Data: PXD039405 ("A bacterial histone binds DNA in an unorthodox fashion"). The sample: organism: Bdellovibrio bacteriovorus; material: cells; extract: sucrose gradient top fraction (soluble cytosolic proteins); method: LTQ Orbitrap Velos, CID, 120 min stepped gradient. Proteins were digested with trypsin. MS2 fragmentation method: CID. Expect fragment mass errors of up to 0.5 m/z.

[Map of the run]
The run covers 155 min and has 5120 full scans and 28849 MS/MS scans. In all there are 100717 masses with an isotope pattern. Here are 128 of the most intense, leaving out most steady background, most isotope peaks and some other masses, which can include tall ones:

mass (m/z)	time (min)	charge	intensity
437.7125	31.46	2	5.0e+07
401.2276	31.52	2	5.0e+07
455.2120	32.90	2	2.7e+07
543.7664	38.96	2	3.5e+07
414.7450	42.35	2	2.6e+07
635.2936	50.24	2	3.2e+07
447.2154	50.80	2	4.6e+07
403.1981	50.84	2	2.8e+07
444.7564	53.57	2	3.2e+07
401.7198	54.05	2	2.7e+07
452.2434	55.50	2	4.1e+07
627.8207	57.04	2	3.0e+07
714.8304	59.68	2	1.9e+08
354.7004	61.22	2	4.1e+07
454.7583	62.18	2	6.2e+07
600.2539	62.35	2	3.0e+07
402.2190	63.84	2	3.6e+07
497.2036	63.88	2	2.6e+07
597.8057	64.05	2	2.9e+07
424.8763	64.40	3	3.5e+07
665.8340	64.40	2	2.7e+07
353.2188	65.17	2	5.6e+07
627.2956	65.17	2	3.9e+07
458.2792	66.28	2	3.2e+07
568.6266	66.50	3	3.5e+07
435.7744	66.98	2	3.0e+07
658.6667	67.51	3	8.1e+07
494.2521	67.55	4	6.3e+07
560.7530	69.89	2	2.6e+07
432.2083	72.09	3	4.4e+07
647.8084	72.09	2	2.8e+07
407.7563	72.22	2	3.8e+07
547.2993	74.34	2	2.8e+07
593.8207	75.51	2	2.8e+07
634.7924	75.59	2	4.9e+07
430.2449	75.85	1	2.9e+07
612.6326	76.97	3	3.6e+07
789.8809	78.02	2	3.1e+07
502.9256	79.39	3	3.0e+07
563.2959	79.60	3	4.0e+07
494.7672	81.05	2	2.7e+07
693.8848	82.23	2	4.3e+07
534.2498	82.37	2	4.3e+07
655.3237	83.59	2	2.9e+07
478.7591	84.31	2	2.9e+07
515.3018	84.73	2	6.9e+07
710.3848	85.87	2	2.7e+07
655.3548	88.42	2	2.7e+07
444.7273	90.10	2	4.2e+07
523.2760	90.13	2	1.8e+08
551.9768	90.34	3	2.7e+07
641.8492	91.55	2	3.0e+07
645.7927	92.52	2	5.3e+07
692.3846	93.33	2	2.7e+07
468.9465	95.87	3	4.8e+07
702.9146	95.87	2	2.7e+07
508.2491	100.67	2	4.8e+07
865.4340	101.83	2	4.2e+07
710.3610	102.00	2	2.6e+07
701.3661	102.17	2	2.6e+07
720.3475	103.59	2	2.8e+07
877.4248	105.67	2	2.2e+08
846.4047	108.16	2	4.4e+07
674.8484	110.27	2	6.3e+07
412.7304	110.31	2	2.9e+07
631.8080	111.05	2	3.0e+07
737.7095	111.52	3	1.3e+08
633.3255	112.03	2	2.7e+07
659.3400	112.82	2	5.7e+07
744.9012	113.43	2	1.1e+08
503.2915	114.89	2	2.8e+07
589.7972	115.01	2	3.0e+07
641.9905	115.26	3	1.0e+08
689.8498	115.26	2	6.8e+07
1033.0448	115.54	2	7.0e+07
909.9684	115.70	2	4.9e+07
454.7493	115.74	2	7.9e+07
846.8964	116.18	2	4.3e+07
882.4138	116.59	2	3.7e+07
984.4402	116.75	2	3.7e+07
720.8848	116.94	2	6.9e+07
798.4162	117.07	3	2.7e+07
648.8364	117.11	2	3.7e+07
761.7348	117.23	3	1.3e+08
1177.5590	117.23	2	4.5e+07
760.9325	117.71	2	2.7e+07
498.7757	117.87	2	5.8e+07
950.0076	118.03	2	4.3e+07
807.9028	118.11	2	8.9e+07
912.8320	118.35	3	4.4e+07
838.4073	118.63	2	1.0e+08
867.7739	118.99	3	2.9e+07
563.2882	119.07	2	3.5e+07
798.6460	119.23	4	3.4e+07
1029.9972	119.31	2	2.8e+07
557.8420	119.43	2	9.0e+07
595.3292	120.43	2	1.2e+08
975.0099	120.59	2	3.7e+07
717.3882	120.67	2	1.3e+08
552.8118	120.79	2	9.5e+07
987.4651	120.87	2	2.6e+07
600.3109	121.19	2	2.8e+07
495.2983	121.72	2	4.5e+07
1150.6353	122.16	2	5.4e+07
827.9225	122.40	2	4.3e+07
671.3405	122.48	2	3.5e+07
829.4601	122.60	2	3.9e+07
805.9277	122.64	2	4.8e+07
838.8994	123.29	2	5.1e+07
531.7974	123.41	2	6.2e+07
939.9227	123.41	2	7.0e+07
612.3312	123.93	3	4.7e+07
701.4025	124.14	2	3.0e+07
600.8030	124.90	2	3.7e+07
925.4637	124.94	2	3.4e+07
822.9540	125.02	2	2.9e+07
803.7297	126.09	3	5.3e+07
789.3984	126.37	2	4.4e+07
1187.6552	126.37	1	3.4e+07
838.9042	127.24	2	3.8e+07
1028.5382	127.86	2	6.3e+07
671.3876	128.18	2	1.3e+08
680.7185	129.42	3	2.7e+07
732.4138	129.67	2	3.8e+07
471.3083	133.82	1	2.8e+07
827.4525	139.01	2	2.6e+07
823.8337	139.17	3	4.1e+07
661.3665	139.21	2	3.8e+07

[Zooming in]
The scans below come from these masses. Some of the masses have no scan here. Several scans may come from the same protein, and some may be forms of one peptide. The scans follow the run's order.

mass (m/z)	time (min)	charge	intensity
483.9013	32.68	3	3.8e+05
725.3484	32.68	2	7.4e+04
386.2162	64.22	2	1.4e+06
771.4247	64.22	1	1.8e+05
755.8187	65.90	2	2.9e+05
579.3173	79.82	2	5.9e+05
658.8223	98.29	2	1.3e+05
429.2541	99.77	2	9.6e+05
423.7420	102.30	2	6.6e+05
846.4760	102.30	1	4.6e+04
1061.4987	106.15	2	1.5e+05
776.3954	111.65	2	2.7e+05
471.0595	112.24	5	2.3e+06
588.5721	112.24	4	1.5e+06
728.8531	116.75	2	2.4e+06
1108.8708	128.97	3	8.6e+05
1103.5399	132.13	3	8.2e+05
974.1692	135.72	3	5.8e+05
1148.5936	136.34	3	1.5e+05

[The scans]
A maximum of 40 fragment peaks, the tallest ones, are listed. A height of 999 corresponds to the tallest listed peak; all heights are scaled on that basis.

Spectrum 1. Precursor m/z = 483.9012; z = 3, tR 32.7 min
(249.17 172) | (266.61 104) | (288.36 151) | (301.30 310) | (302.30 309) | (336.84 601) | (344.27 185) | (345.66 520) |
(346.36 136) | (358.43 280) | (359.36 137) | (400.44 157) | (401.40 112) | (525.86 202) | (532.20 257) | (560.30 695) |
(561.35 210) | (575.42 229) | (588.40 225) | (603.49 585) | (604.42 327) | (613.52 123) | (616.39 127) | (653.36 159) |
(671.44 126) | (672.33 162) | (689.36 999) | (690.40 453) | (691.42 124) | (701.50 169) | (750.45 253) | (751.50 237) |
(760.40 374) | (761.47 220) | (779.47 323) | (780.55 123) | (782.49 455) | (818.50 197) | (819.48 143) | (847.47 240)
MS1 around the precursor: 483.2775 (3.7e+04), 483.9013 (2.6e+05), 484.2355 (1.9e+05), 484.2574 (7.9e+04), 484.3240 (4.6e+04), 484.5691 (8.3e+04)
Peptide: SHHLGASAEC(cam)VGPK
Chance of being right: 99%
Also possible: none close
From: AMP-ligase (Bd3151, Q6MIK4)
Identified fragments:
- 266.61: b5²⁺
- 301.30: y3
- 336.84: b7-H2O²⁺
- 344.27: b3-H2O
- 345.66: b7²⁺
- 400.44: y4
- 525.86: b10²⁺
- 532.20: b5
- 560.30: y5
- 561.35: y5 13C
- 575.42: b11²⁺
- 603.49: b6 or b12²⁺
- 613.52: y12²⁺
- 672.33: y6-NH3 or b7-H2O
- 689.36: y6
- 760.40: y7
- 847.47: y8

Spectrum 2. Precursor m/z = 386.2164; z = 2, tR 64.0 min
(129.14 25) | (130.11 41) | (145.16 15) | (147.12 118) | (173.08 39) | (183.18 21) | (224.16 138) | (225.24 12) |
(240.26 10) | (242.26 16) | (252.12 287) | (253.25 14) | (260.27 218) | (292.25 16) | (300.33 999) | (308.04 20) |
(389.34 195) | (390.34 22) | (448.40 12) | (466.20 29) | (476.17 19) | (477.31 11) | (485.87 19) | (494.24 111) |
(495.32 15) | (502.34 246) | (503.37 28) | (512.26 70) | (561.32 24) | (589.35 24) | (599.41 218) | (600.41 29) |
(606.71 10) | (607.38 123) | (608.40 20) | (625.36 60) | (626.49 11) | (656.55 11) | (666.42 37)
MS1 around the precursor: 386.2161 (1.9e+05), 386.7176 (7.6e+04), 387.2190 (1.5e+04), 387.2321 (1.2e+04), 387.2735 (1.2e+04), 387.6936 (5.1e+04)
Peptide: DGPIELK
Chance of being right: 99%
Also possible: none close
From: AMP-ligase (Bd3151, Q6MIK4)
Identified fragments:
- 129.14: y1-H2O
- 130.11: y1-NH3
- 147.12: y1
- 173.08: b2
- 252.12: b3-H2O
- 260.27: y2
- 300.33: y5²⁺
- 389.34: y3
- 390.34: y3 13C
- 494.24: b5-H2O
- 495.32: b5-H2O 13C
- 502.34: y4
- 503.37: y4 13C
- 512.26: b5
- 599.41: y5
- 600.41: y5 13C
- 607.38: b6-H2O
- 608.40: b6-H2O 13C
- 625.36: b6
- 626.49: b6 13C

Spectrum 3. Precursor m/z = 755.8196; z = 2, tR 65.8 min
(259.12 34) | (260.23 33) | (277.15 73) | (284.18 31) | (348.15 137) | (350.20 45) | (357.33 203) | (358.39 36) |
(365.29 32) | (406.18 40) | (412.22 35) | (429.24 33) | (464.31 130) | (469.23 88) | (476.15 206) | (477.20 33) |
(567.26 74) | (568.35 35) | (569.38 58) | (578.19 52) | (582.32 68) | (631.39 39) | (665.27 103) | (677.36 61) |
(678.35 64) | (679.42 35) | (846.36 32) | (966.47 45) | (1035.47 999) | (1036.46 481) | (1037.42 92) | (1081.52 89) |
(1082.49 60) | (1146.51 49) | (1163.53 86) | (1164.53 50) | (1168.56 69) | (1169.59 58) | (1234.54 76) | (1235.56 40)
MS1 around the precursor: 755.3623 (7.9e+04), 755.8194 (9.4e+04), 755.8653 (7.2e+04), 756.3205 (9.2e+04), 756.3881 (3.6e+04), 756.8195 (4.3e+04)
Peptide: M(ox)EAQPWSSGDVC(cam)K
Chance of being right: 99%
Also possible: none close
From: AMP-ligase (Bd3151, Q6MIK4)
Identified fragments:
- 259.12: b2-H2O
- 277.15: b2
- 348.15: b3
- 406.18: y3
- 476.15: b4
- 477.20: b4 13C
- 578.19: y5
- 582.32: y10²⁺
- 665.27: y6
- 846.36: b7
- 1035.47: y9
- 1036.46: y9 13C
- 1146.51: y10-NH3
- 1163.53: y10
- 1164.53: y10 13C
- 1234.54: y11
- 1235.56: y11 13C

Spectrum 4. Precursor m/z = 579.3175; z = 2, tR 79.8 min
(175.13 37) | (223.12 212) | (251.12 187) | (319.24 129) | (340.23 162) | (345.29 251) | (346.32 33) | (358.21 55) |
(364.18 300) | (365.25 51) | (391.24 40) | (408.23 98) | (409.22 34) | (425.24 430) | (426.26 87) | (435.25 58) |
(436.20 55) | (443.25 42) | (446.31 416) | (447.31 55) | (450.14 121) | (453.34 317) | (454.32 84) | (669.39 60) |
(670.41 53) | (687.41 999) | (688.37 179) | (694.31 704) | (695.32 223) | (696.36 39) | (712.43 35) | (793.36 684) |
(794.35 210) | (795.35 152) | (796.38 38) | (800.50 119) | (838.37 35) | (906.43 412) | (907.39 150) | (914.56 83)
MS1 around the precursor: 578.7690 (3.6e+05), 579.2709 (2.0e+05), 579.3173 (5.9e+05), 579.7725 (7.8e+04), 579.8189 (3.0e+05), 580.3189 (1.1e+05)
Peptide: ENNIQLTGLR
Chance of being right: 99%
Also possible: none close
From: AMP-ligase (Bd3151, Q6MIK4)
Identified fragments:
- 175.13: y1
- 340.23: b3-H2O
- 345.29: y3
- 358.21: b3
- 443.25: a4
- 446.31: y4
- 447.31: y4 13C
- 453.34: b4-H2O
- 454.32: b4-H2O 13C
- 669.39: y6-H2O
- 687.41: y6
- 688.37: y6 13C
- 694.31: b6-H2O
- 712.43: b6
- 800.50: y7
- 914.56: y8

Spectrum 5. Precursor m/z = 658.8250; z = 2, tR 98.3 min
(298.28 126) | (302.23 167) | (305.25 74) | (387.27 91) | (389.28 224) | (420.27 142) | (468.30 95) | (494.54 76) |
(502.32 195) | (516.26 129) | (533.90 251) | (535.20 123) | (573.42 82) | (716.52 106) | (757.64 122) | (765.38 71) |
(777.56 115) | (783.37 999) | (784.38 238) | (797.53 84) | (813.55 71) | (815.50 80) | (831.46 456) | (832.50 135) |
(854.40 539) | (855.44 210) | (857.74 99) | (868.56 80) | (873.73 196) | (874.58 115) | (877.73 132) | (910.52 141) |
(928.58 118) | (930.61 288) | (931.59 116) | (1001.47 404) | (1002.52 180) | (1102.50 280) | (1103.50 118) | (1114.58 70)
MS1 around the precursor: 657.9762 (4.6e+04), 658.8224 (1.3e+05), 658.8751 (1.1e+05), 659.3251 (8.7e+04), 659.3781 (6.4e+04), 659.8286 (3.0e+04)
Peptide: LTTFAFTDDGTK
Chance of being right: 99%
Also possible: none close
From: Putative TolB protein (Bd3356, Q6MI23)
Identified fragments:
- 298.28: b3-H2O
- 305.25: y3
- 420.27: y4
- 516.26: b5-H2O
- 535.20: y5
- 765.38: y7-H2O
- 783.37: y7
- 784.38: y7 13C
- 854.40: y8
- 855.44: y8 13C
- 1001.47: y9
- 1002.52: y9 13C
- 1102.50: y10
- 1103.50: y10 13C

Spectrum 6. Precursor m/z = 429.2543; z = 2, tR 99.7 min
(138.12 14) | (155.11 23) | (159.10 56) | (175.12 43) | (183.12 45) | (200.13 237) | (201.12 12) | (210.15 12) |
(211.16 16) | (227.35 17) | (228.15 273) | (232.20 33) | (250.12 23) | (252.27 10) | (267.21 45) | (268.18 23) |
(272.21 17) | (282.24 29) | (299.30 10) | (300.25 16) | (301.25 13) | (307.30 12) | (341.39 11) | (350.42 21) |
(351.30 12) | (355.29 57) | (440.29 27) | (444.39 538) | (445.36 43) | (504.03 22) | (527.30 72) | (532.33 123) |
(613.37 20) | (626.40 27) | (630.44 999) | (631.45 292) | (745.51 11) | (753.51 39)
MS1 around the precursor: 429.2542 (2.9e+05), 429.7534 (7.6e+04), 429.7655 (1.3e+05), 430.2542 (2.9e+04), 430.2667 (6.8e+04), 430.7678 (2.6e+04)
Peptide: NLWIVGR
Chance of being right: 99%
Also possible: none close
From: AMP-ligase (Bd3151, Q6MIK4)
Identified fragments:
- 159.10: Imm-W
- 175.12: y1
- 200.13: a2
- 228.15: b2
- 232.20: y2
- 444.39: y4
- 445.36: y4 13C
- 527.30: b4
- 626.40: b5
- 630.44: y5
- 631.45: y5 13C

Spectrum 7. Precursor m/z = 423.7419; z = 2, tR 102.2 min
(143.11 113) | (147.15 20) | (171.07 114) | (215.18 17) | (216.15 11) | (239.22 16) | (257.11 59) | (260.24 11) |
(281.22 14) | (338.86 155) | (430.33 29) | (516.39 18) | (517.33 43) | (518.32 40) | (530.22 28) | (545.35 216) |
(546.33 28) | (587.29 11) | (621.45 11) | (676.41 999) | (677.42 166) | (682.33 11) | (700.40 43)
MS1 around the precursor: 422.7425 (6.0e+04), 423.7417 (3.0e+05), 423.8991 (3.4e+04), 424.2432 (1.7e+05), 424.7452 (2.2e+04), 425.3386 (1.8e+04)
Peptide: GLMDIGIK
Chance of being right: 99%
Also possible: none close
From: AMP-ligase (Bd3151, Q6MIK4)
Identified fragments:
- 143.11: a2
- 147.15: y1
- 171.07: b2
- 260.24: y2
- 338.86: y6²⁺
- 430.33: y4
- 530.22: b5
- 545.35: y5
- 546.33: y5 13C
- 587.29: b6
- 676.41: y6
- 677.42: y6 13C
- 700.40: b7

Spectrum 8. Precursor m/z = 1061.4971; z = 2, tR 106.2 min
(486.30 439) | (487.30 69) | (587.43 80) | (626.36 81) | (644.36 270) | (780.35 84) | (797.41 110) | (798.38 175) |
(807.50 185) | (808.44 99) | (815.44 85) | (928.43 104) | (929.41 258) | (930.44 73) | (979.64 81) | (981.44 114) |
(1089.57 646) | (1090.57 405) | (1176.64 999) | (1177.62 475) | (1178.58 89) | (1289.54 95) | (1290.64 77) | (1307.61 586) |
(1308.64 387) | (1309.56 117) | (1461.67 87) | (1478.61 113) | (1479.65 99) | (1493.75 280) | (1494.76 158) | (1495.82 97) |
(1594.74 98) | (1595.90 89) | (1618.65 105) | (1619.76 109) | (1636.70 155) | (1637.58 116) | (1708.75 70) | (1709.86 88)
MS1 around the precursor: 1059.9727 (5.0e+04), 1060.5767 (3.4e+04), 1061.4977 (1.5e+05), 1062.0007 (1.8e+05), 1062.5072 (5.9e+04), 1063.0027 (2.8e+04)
Peptide: VNAENTWMSGPQYGTPIEK
Chance of being right: 99%
Also possible: none close
From: Outer membrane protein beta-barrel domain-containing protein (Bd1542, Q6MMT1)
Identified fragments:
- 486.30: y4
- 487.30: y4 13C
- 587.43: y5
- 626.36: y6-H2O
- 644.36: y6
- 797.41: b7-H2O
- 798.38: b7-NH3
- 807.50: y7
- 808.44: y7 13C
- 815.44: b7
- 928.43: b8-H2O
- 929.41: b8-NH3
- 930.44: b8-NH3 13C
- 1089.57: y10
- 1176.64: y11
- 1177.62: y11 13C
- 1289.54: y12-H2O
- 1307.61: y12
- 1308.64: y12 13C
- 1461.67: b13-NH3
- 1478.61: b13
- 1479.65: b13 13C
- 1493.75: y13
- 1494.76: y13 13C
- 1594.74: y14
- 1595.90: y14 13C
- 1618.65: b15-H2O
- 1619.76: b15-H2O 13C
- 1636.70: b15
- 1637.58: b15 13C
- 1708.75: y15
- 1709.86: y15 13C

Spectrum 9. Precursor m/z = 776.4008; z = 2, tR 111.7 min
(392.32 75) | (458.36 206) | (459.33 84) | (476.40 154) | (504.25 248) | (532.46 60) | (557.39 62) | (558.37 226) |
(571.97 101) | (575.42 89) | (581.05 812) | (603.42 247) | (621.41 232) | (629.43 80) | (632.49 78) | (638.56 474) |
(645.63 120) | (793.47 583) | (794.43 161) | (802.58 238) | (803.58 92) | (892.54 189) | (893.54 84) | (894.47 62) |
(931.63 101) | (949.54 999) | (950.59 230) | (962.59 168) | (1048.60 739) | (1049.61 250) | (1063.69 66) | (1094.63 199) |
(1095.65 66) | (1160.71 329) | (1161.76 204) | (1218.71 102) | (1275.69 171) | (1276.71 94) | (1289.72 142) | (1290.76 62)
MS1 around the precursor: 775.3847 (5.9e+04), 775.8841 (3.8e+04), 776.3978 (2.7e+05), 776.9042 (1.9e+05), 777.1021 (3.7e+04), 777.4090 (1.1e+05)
Peptide: YVAGIVGVGDYPDVK
Chance of being right: 90%
Also possible: none close
From: Outer membrane protein beta-barrel domain-containing protein (Bd1542, Q6MMT1)
Identified fragments:
- 458.36: y4
- 459.33: y4 13C
- 476.40: a5
- 504.25: b5
- 575.42: a6
- 603.42: b6
- 621.41: y5
- 632.49: a7
- 645.63: y13²⁺
- 793.47: y7
- 794.43: y7 13C
- 892.54: y8
- 893.54: y8 13C
- 931.63: b10
- 949.54: y9
- 950.59: y9 13C
- 1048.60: y10
- 1049.61: y10 13C
- 1094.63: b11
- 1095.65: b11 13C
- 1218.71: y12
- 1289.72: y13
- 1290.76: y13 13C

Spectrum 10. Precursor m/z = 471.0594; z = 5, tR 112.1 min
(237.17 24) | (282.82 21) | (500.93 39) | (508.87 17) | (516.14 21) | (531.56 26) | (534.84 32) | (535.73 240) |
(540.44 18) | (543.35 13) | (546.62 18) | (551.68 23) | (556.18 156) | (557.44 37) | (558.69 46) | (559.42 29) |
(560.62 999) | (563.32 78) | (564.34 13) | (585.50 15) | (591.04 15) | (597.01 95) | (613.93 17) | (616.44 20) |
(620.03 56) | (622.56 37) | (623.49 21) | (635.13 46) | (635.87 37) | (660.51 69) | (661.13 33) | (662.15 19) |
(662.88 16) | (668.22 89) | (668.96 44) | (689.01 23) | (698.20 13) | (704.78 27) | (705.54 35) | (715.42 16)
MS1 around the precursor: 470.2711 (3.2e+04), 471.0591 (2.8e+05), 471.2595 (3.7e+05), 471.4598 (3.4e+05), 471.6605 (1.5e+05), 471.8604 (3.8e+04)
Peptide: IVHVDNAGHGLLWSHVQDILK
Chance of being right: 99%
Also possible: none close
From: AMP-ligase (Bd3151, Q6MIK4)
Identified fragments:
- 557.44: b11²⁺
- 597.01: y16³⁺
- 616.44: y5
- 620.03: y10²⁺
- 668.22: y18³⁺ or y11-NH3²⁺

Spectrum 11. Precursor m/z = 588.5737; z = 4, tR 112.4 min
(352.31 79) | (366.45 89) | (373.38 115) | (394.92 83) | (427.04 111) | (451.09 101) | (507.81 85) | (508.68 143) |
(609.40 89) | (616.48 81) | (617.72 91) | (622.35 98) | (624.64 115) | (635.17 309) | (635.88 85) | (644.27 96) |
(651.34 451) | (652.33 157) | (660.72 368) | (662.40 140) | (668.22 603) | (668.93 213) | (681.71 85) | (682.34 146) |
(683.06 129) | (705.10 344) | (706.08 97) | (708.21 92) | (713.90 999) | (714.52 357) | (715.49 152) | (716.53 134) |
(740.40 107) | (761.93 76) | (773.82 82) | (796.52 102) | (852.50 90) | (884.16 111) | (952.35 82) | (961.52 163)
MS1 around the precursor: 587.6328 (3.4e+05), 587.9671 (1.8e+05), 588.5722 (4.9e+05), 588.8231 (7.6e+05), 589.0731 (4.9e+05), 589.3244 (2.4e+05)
Peptide: IVHVDNAGHGLLWSHVQDILK
Chance of being right: 98%
Also possible: none close
From: AMP-ligase (Bd3151, Q6MIK4)
Identified fragments:
- 373.38: y3
- 427.04: y7²⁺
- 616.48: y5
- 635.17: y17³⁺
- 660.72: b18³⁺
- 668.22: y18³⁺
- 705.10: y12²⁺
- 713.90: y19³⁺
- 773.82: y13²⁺
- 852.50: y7
- 952.35: y17²⁺

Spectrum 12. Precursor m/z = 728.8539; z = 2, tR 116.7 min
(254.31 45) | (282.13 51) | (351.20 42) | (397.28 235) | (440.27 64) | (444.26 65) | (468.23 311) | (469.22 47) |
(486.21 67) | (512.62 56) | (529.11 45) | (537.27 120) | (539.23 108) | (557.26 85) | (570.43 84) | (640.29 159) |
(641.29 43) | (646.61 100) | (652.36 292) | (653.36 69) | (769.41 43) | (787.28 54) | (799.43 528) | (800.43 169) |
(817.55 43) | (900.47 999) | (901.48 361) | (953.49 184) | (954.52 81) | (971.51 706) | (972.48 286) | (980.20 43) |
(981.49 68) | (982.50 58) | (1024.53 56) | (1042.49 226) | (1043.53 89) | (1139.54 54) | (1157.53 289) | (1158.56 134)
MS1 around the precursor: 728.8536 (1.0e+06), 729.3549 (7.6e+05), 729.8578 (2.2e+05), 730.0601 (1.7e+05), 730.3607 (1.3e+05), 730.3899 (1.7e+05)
Peptide: EGIDAATFDFATAK
Chance of being right: 99%
Also possible: none close
From: AMP-ligase (Bd3151, Q6MIK4)
Identified fragments:
- 282.13: b3-H2O
- 397.28: b4-H2O
- 468.23: b5-H2O
- 486.21: b5
- 537.27: y5
- 539.23: b6-H2O
- 557.26: b6
- 570.43: y11-H2O²⁺
- 640.29: b7-H2O
- 652.36: y6
- 653.36: y6 13C
- 787.28: b8-H2O
- 799.43: y7
- 800.43: y7 13C
- 900.47: y8
- 901.48: y8 13C
- 953.49: y9-H2O
- 954.52: y9-H2O 13C
- 971.51: y9
- 972.48: y9 13C
- 1024.53: y10-H2O
- 1042.49: y10
- 1043.53: y10 13C
- 1139.54: y11-H2O
- 1157.53: y11
- 1158.56: y11 13C

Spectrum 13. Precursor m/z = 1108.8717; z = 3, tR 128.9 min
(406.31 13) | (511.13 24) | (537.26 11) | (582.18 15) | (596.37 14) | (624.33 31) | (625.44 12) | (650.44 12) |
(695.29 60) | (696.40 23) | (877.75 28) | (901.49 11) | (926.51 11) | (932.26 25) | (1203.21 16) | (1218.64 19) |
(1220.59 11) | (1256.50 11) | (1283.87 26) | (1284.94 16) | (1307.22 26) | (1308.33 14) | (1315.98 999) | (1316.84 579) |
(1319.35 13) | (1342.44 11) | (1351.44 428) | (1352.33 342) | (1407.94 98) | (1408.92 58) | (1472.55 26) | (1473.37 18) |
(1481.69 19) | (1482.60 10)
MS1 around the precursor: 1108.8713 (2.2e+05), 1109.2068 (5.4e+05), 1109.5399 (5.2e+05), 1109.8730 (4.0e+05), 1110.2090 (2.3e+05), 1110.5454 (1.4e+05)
Peptide: AFYEIAPQTDLWILYGSTEAEPM(ox)AHIEGR
Chance of being right: 90%
Also possible: none close
From: AMP-ligase (Bd3151, Q6MIK4)
Identified fragments:
- 511.13: b4
- 624.33: b5
- 625.44: b5 13C
- 695.29: b6
- 696.40: b6 13C
- 877.75: y23³⁺
- 932.26: b16-H2O²⁺
- 1315.98: y23²⁺
- 1351.44: y24²⁺
- 1407.94: y25²⁺
- 1472.55: y26²⁺

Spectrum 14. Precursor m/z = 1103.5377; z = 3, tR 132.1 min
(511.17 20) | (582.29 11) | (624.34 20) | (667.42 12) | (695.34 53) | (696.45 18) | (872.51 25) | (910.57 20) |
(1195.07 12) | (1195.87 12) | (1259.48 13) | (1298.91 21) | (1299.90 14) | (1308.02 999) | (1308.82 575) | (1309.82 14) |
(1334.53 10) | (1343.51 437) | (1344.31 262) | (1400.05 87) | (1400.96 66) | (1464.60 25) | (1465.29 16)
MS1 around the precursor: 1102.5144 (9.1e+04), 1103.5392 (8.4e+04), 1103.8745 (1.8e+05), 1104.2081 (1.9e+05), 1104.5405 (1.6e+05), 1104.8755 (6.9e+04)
Compared with scan 13, the neutral mass is about 16.00 Da lighter. Shared peaks include scan 13's b4, b5 and b6. Moved by the same mass, divided by the ion's charge: scan 13's y23²⁺ to 1308.02, y24²⁺ to 1343.51, y25²⁺ to 1400.05, y26²⁺ to 1464.60.
Peptide: AFYEIAPQTDLWILYGSTEAEPMAHIEGR
Chance of being right: 90%
Also possible: none close
From: AMP-ligase (Bd3151, Q6MIK4)
Identified fragments:
- 511.17: b4
- 624.34: b5
- 695.34: b6
- 696.45: b6 13C
- 910.57: y8
- 1298.91: y23-H2O²⁺
- 1308.02: y23²⁺
- 1343.51: y24²⁺
- 1400.05: y25²⁺
- 1464.60: y26²⁺

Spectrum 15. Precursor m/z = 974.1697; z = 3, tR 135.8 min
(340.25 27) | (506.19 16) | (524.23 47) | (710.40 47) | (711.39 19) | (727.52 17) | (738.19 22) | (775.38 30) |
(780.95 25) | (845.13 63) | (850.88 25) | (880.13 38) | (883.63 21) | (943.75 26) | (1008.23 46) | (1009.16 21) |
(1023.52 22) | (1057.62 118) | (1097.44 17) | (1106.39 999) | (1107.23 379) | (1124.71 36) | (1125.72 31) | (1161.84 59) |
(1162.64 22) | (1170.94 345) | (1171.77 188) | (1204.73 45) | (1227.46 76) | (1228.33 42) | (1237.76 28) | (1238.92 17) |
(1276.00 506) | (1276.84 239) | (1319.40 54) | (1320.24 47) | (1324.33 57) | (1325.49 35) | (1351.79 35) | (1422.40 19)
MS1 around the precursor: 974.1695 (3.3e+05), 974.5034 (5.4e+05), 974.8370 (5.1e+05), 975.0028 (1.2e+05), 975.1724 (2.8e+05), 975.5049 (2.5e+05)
Peptide: ADPSPIEPVESEFTALITFTTGSTGKPK
Chance of being right: 90%
Also possible: none close
From: AMP-ligase (Bd3151, Q6MIK4)
Identified fragments:
- 710.40: b7
- 711.39: b7 13C
- 775.38: y8
- 780.95: y22³⁺
- 880.13: y25³⁺
- 943.75: y18²⁺
- 1008.23: y19²⁺
- 1023.52: y10
- 1057.62: y20²⁺
- 1106.39: y21²⁺
- 1124.71: y11
- 1125.72: y11 13C
- 1161.84: y22-H2O²⁺
- 1170.94: y22²⁺
- 1227.46: y23²⁺
- 1237.76: y12
- 1238.92: y12 13C
- 1276.00: y24²⁺
- 1319.40: y25²⁺

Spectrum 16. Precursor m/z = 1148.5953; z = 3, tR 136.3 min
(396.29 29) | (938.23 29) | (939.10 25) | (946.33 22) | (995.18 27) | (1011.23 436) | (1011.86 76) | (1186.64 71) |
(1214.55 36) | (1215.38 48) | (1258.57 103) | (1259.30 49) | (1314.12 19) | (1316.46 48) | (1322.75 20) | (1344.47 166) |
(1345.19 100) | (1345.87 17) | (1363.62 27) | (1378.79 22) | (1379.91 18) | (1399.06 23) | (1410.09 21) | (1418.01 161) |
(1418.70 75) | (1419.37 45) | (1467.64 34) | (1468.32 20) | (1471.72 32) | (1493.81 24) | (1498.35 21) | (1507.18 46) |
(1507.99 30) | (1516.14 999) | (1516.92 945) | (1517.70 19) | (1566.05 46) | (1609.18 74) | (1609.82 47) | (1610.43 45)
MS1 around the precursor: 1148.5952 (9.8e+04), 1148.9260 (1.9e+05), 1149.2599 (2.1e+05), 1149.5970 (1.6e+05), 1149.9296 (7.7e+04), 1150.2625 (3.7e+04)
Peptide: VQSVPVFGDSGPVGELGAEFFDNSHVQLLSLAK
Chance of being right: 90%
Also possible: none close
From: Amine oxidase, flavin-containing (Bd2540, Q6MK71)
Identified fragments:
- 396.29: b4-H2O
- 995.18: y18²⁺
- 1011.23: y29³⁺
- 1214.55: y23²⁺
- 1258.57: y24²⁺
- 1344.47: y26²⁺
- 1418.01: y27²⁺
- 1471.72: y13
- 1516.14: y29²⁺
- 1609.18: y31²⁺

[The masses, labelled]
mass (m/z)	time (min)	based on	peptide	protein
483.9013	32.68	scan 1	SHHLGASAEC(cam)VGPK	AMP-ligase (Q6MIK4)
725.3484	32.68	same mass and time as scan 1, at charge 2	SHHLGASAEC(cam)VGPK	AMP-ligase (Q6MIK4)
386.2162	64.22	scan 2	DGPIELK	AMP-ligase (Q6MIK4)
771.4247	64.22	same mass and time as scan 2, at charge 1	DGPIELK	AMP-ligase (Q6MIK4)
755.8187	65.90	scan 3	M(ox)EAQPWSSGDVC(cam)K	AMP-ligase (Q6MIK4)
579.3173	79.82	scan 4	ENNIQLTGLR	AMP-ligase (Q6MIK4)
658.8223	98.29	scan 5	LTTFAFTDDGTK	Putative TolB protein (Q6MI23)
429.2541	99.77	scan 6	NLWIVGR	AMP-ligase (Q6MIK4)
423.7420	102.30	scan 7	GLMDIGIK	AMP-ligase (Q6MIK4)
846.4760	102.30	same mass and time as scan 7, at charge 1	GLMDIGIK	AMP-ligase (Q6MIK4)
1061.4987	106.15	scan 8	VNAENTWMSGPQYGTPIEK	Outer membrane protein beta-barrel domain-containing protein (Q6MMT1)
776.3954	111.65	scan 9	YVAGIVGVGDYPDVK	Outer membrane protein beta-barrel domain-containing protein (Q6MMT1)
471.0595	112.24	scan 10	IVHVDNAGHGLLWSHVQDILK	AMP-ligase (Q6MIK4)
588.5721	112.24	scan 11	IVHVDNAGHGLLWSHVQDILK	AMP-ligase (Q6MIK4)
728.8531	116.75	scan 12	EGIDAATFDFATAK	AMP-ligase (Q6MIK4)
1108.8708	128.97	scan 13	AFYEIAPQTDLWILYGSTEAEPM(ox)AHIEGR	AMP-ligase (Q6MIK4)
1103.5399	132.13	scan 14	AFYEIAPQTDLWILYGSTEAEPMAHIEGR	AMP-ligase (Q6MIK4)
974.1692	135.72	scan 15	ADPSPIEPVESEFTALITFTTGSTGKPK	AMP-ligase (Q6MIK4)
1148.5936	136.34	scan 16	VQSVPVFGDSGPVGELGAEFFDNSHVQLLSLAK	Amine oxidase, flavin-containing (Q6MK71)

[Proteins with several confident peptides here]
- Scans 1, 2, 3, 4, 6, 7, 10, 11, 12, 13, 14 and 15: 10 peptides of AMP-ligase (Bd3151, Q6MIK4). These scans cover residues 159-171, 202-222, 307-314, 352-365, 408-435, 527-536, 552-580, 616-622, 684-690 and 742-755 of its 805 residues.
- Scans 8 and 9: 2 peptides of Outer membrane protein beta-barrel domain-containing protein (Bd1542, Q6MMT1). These scans cover residues 202-216 and 366-384 of its 398 residues.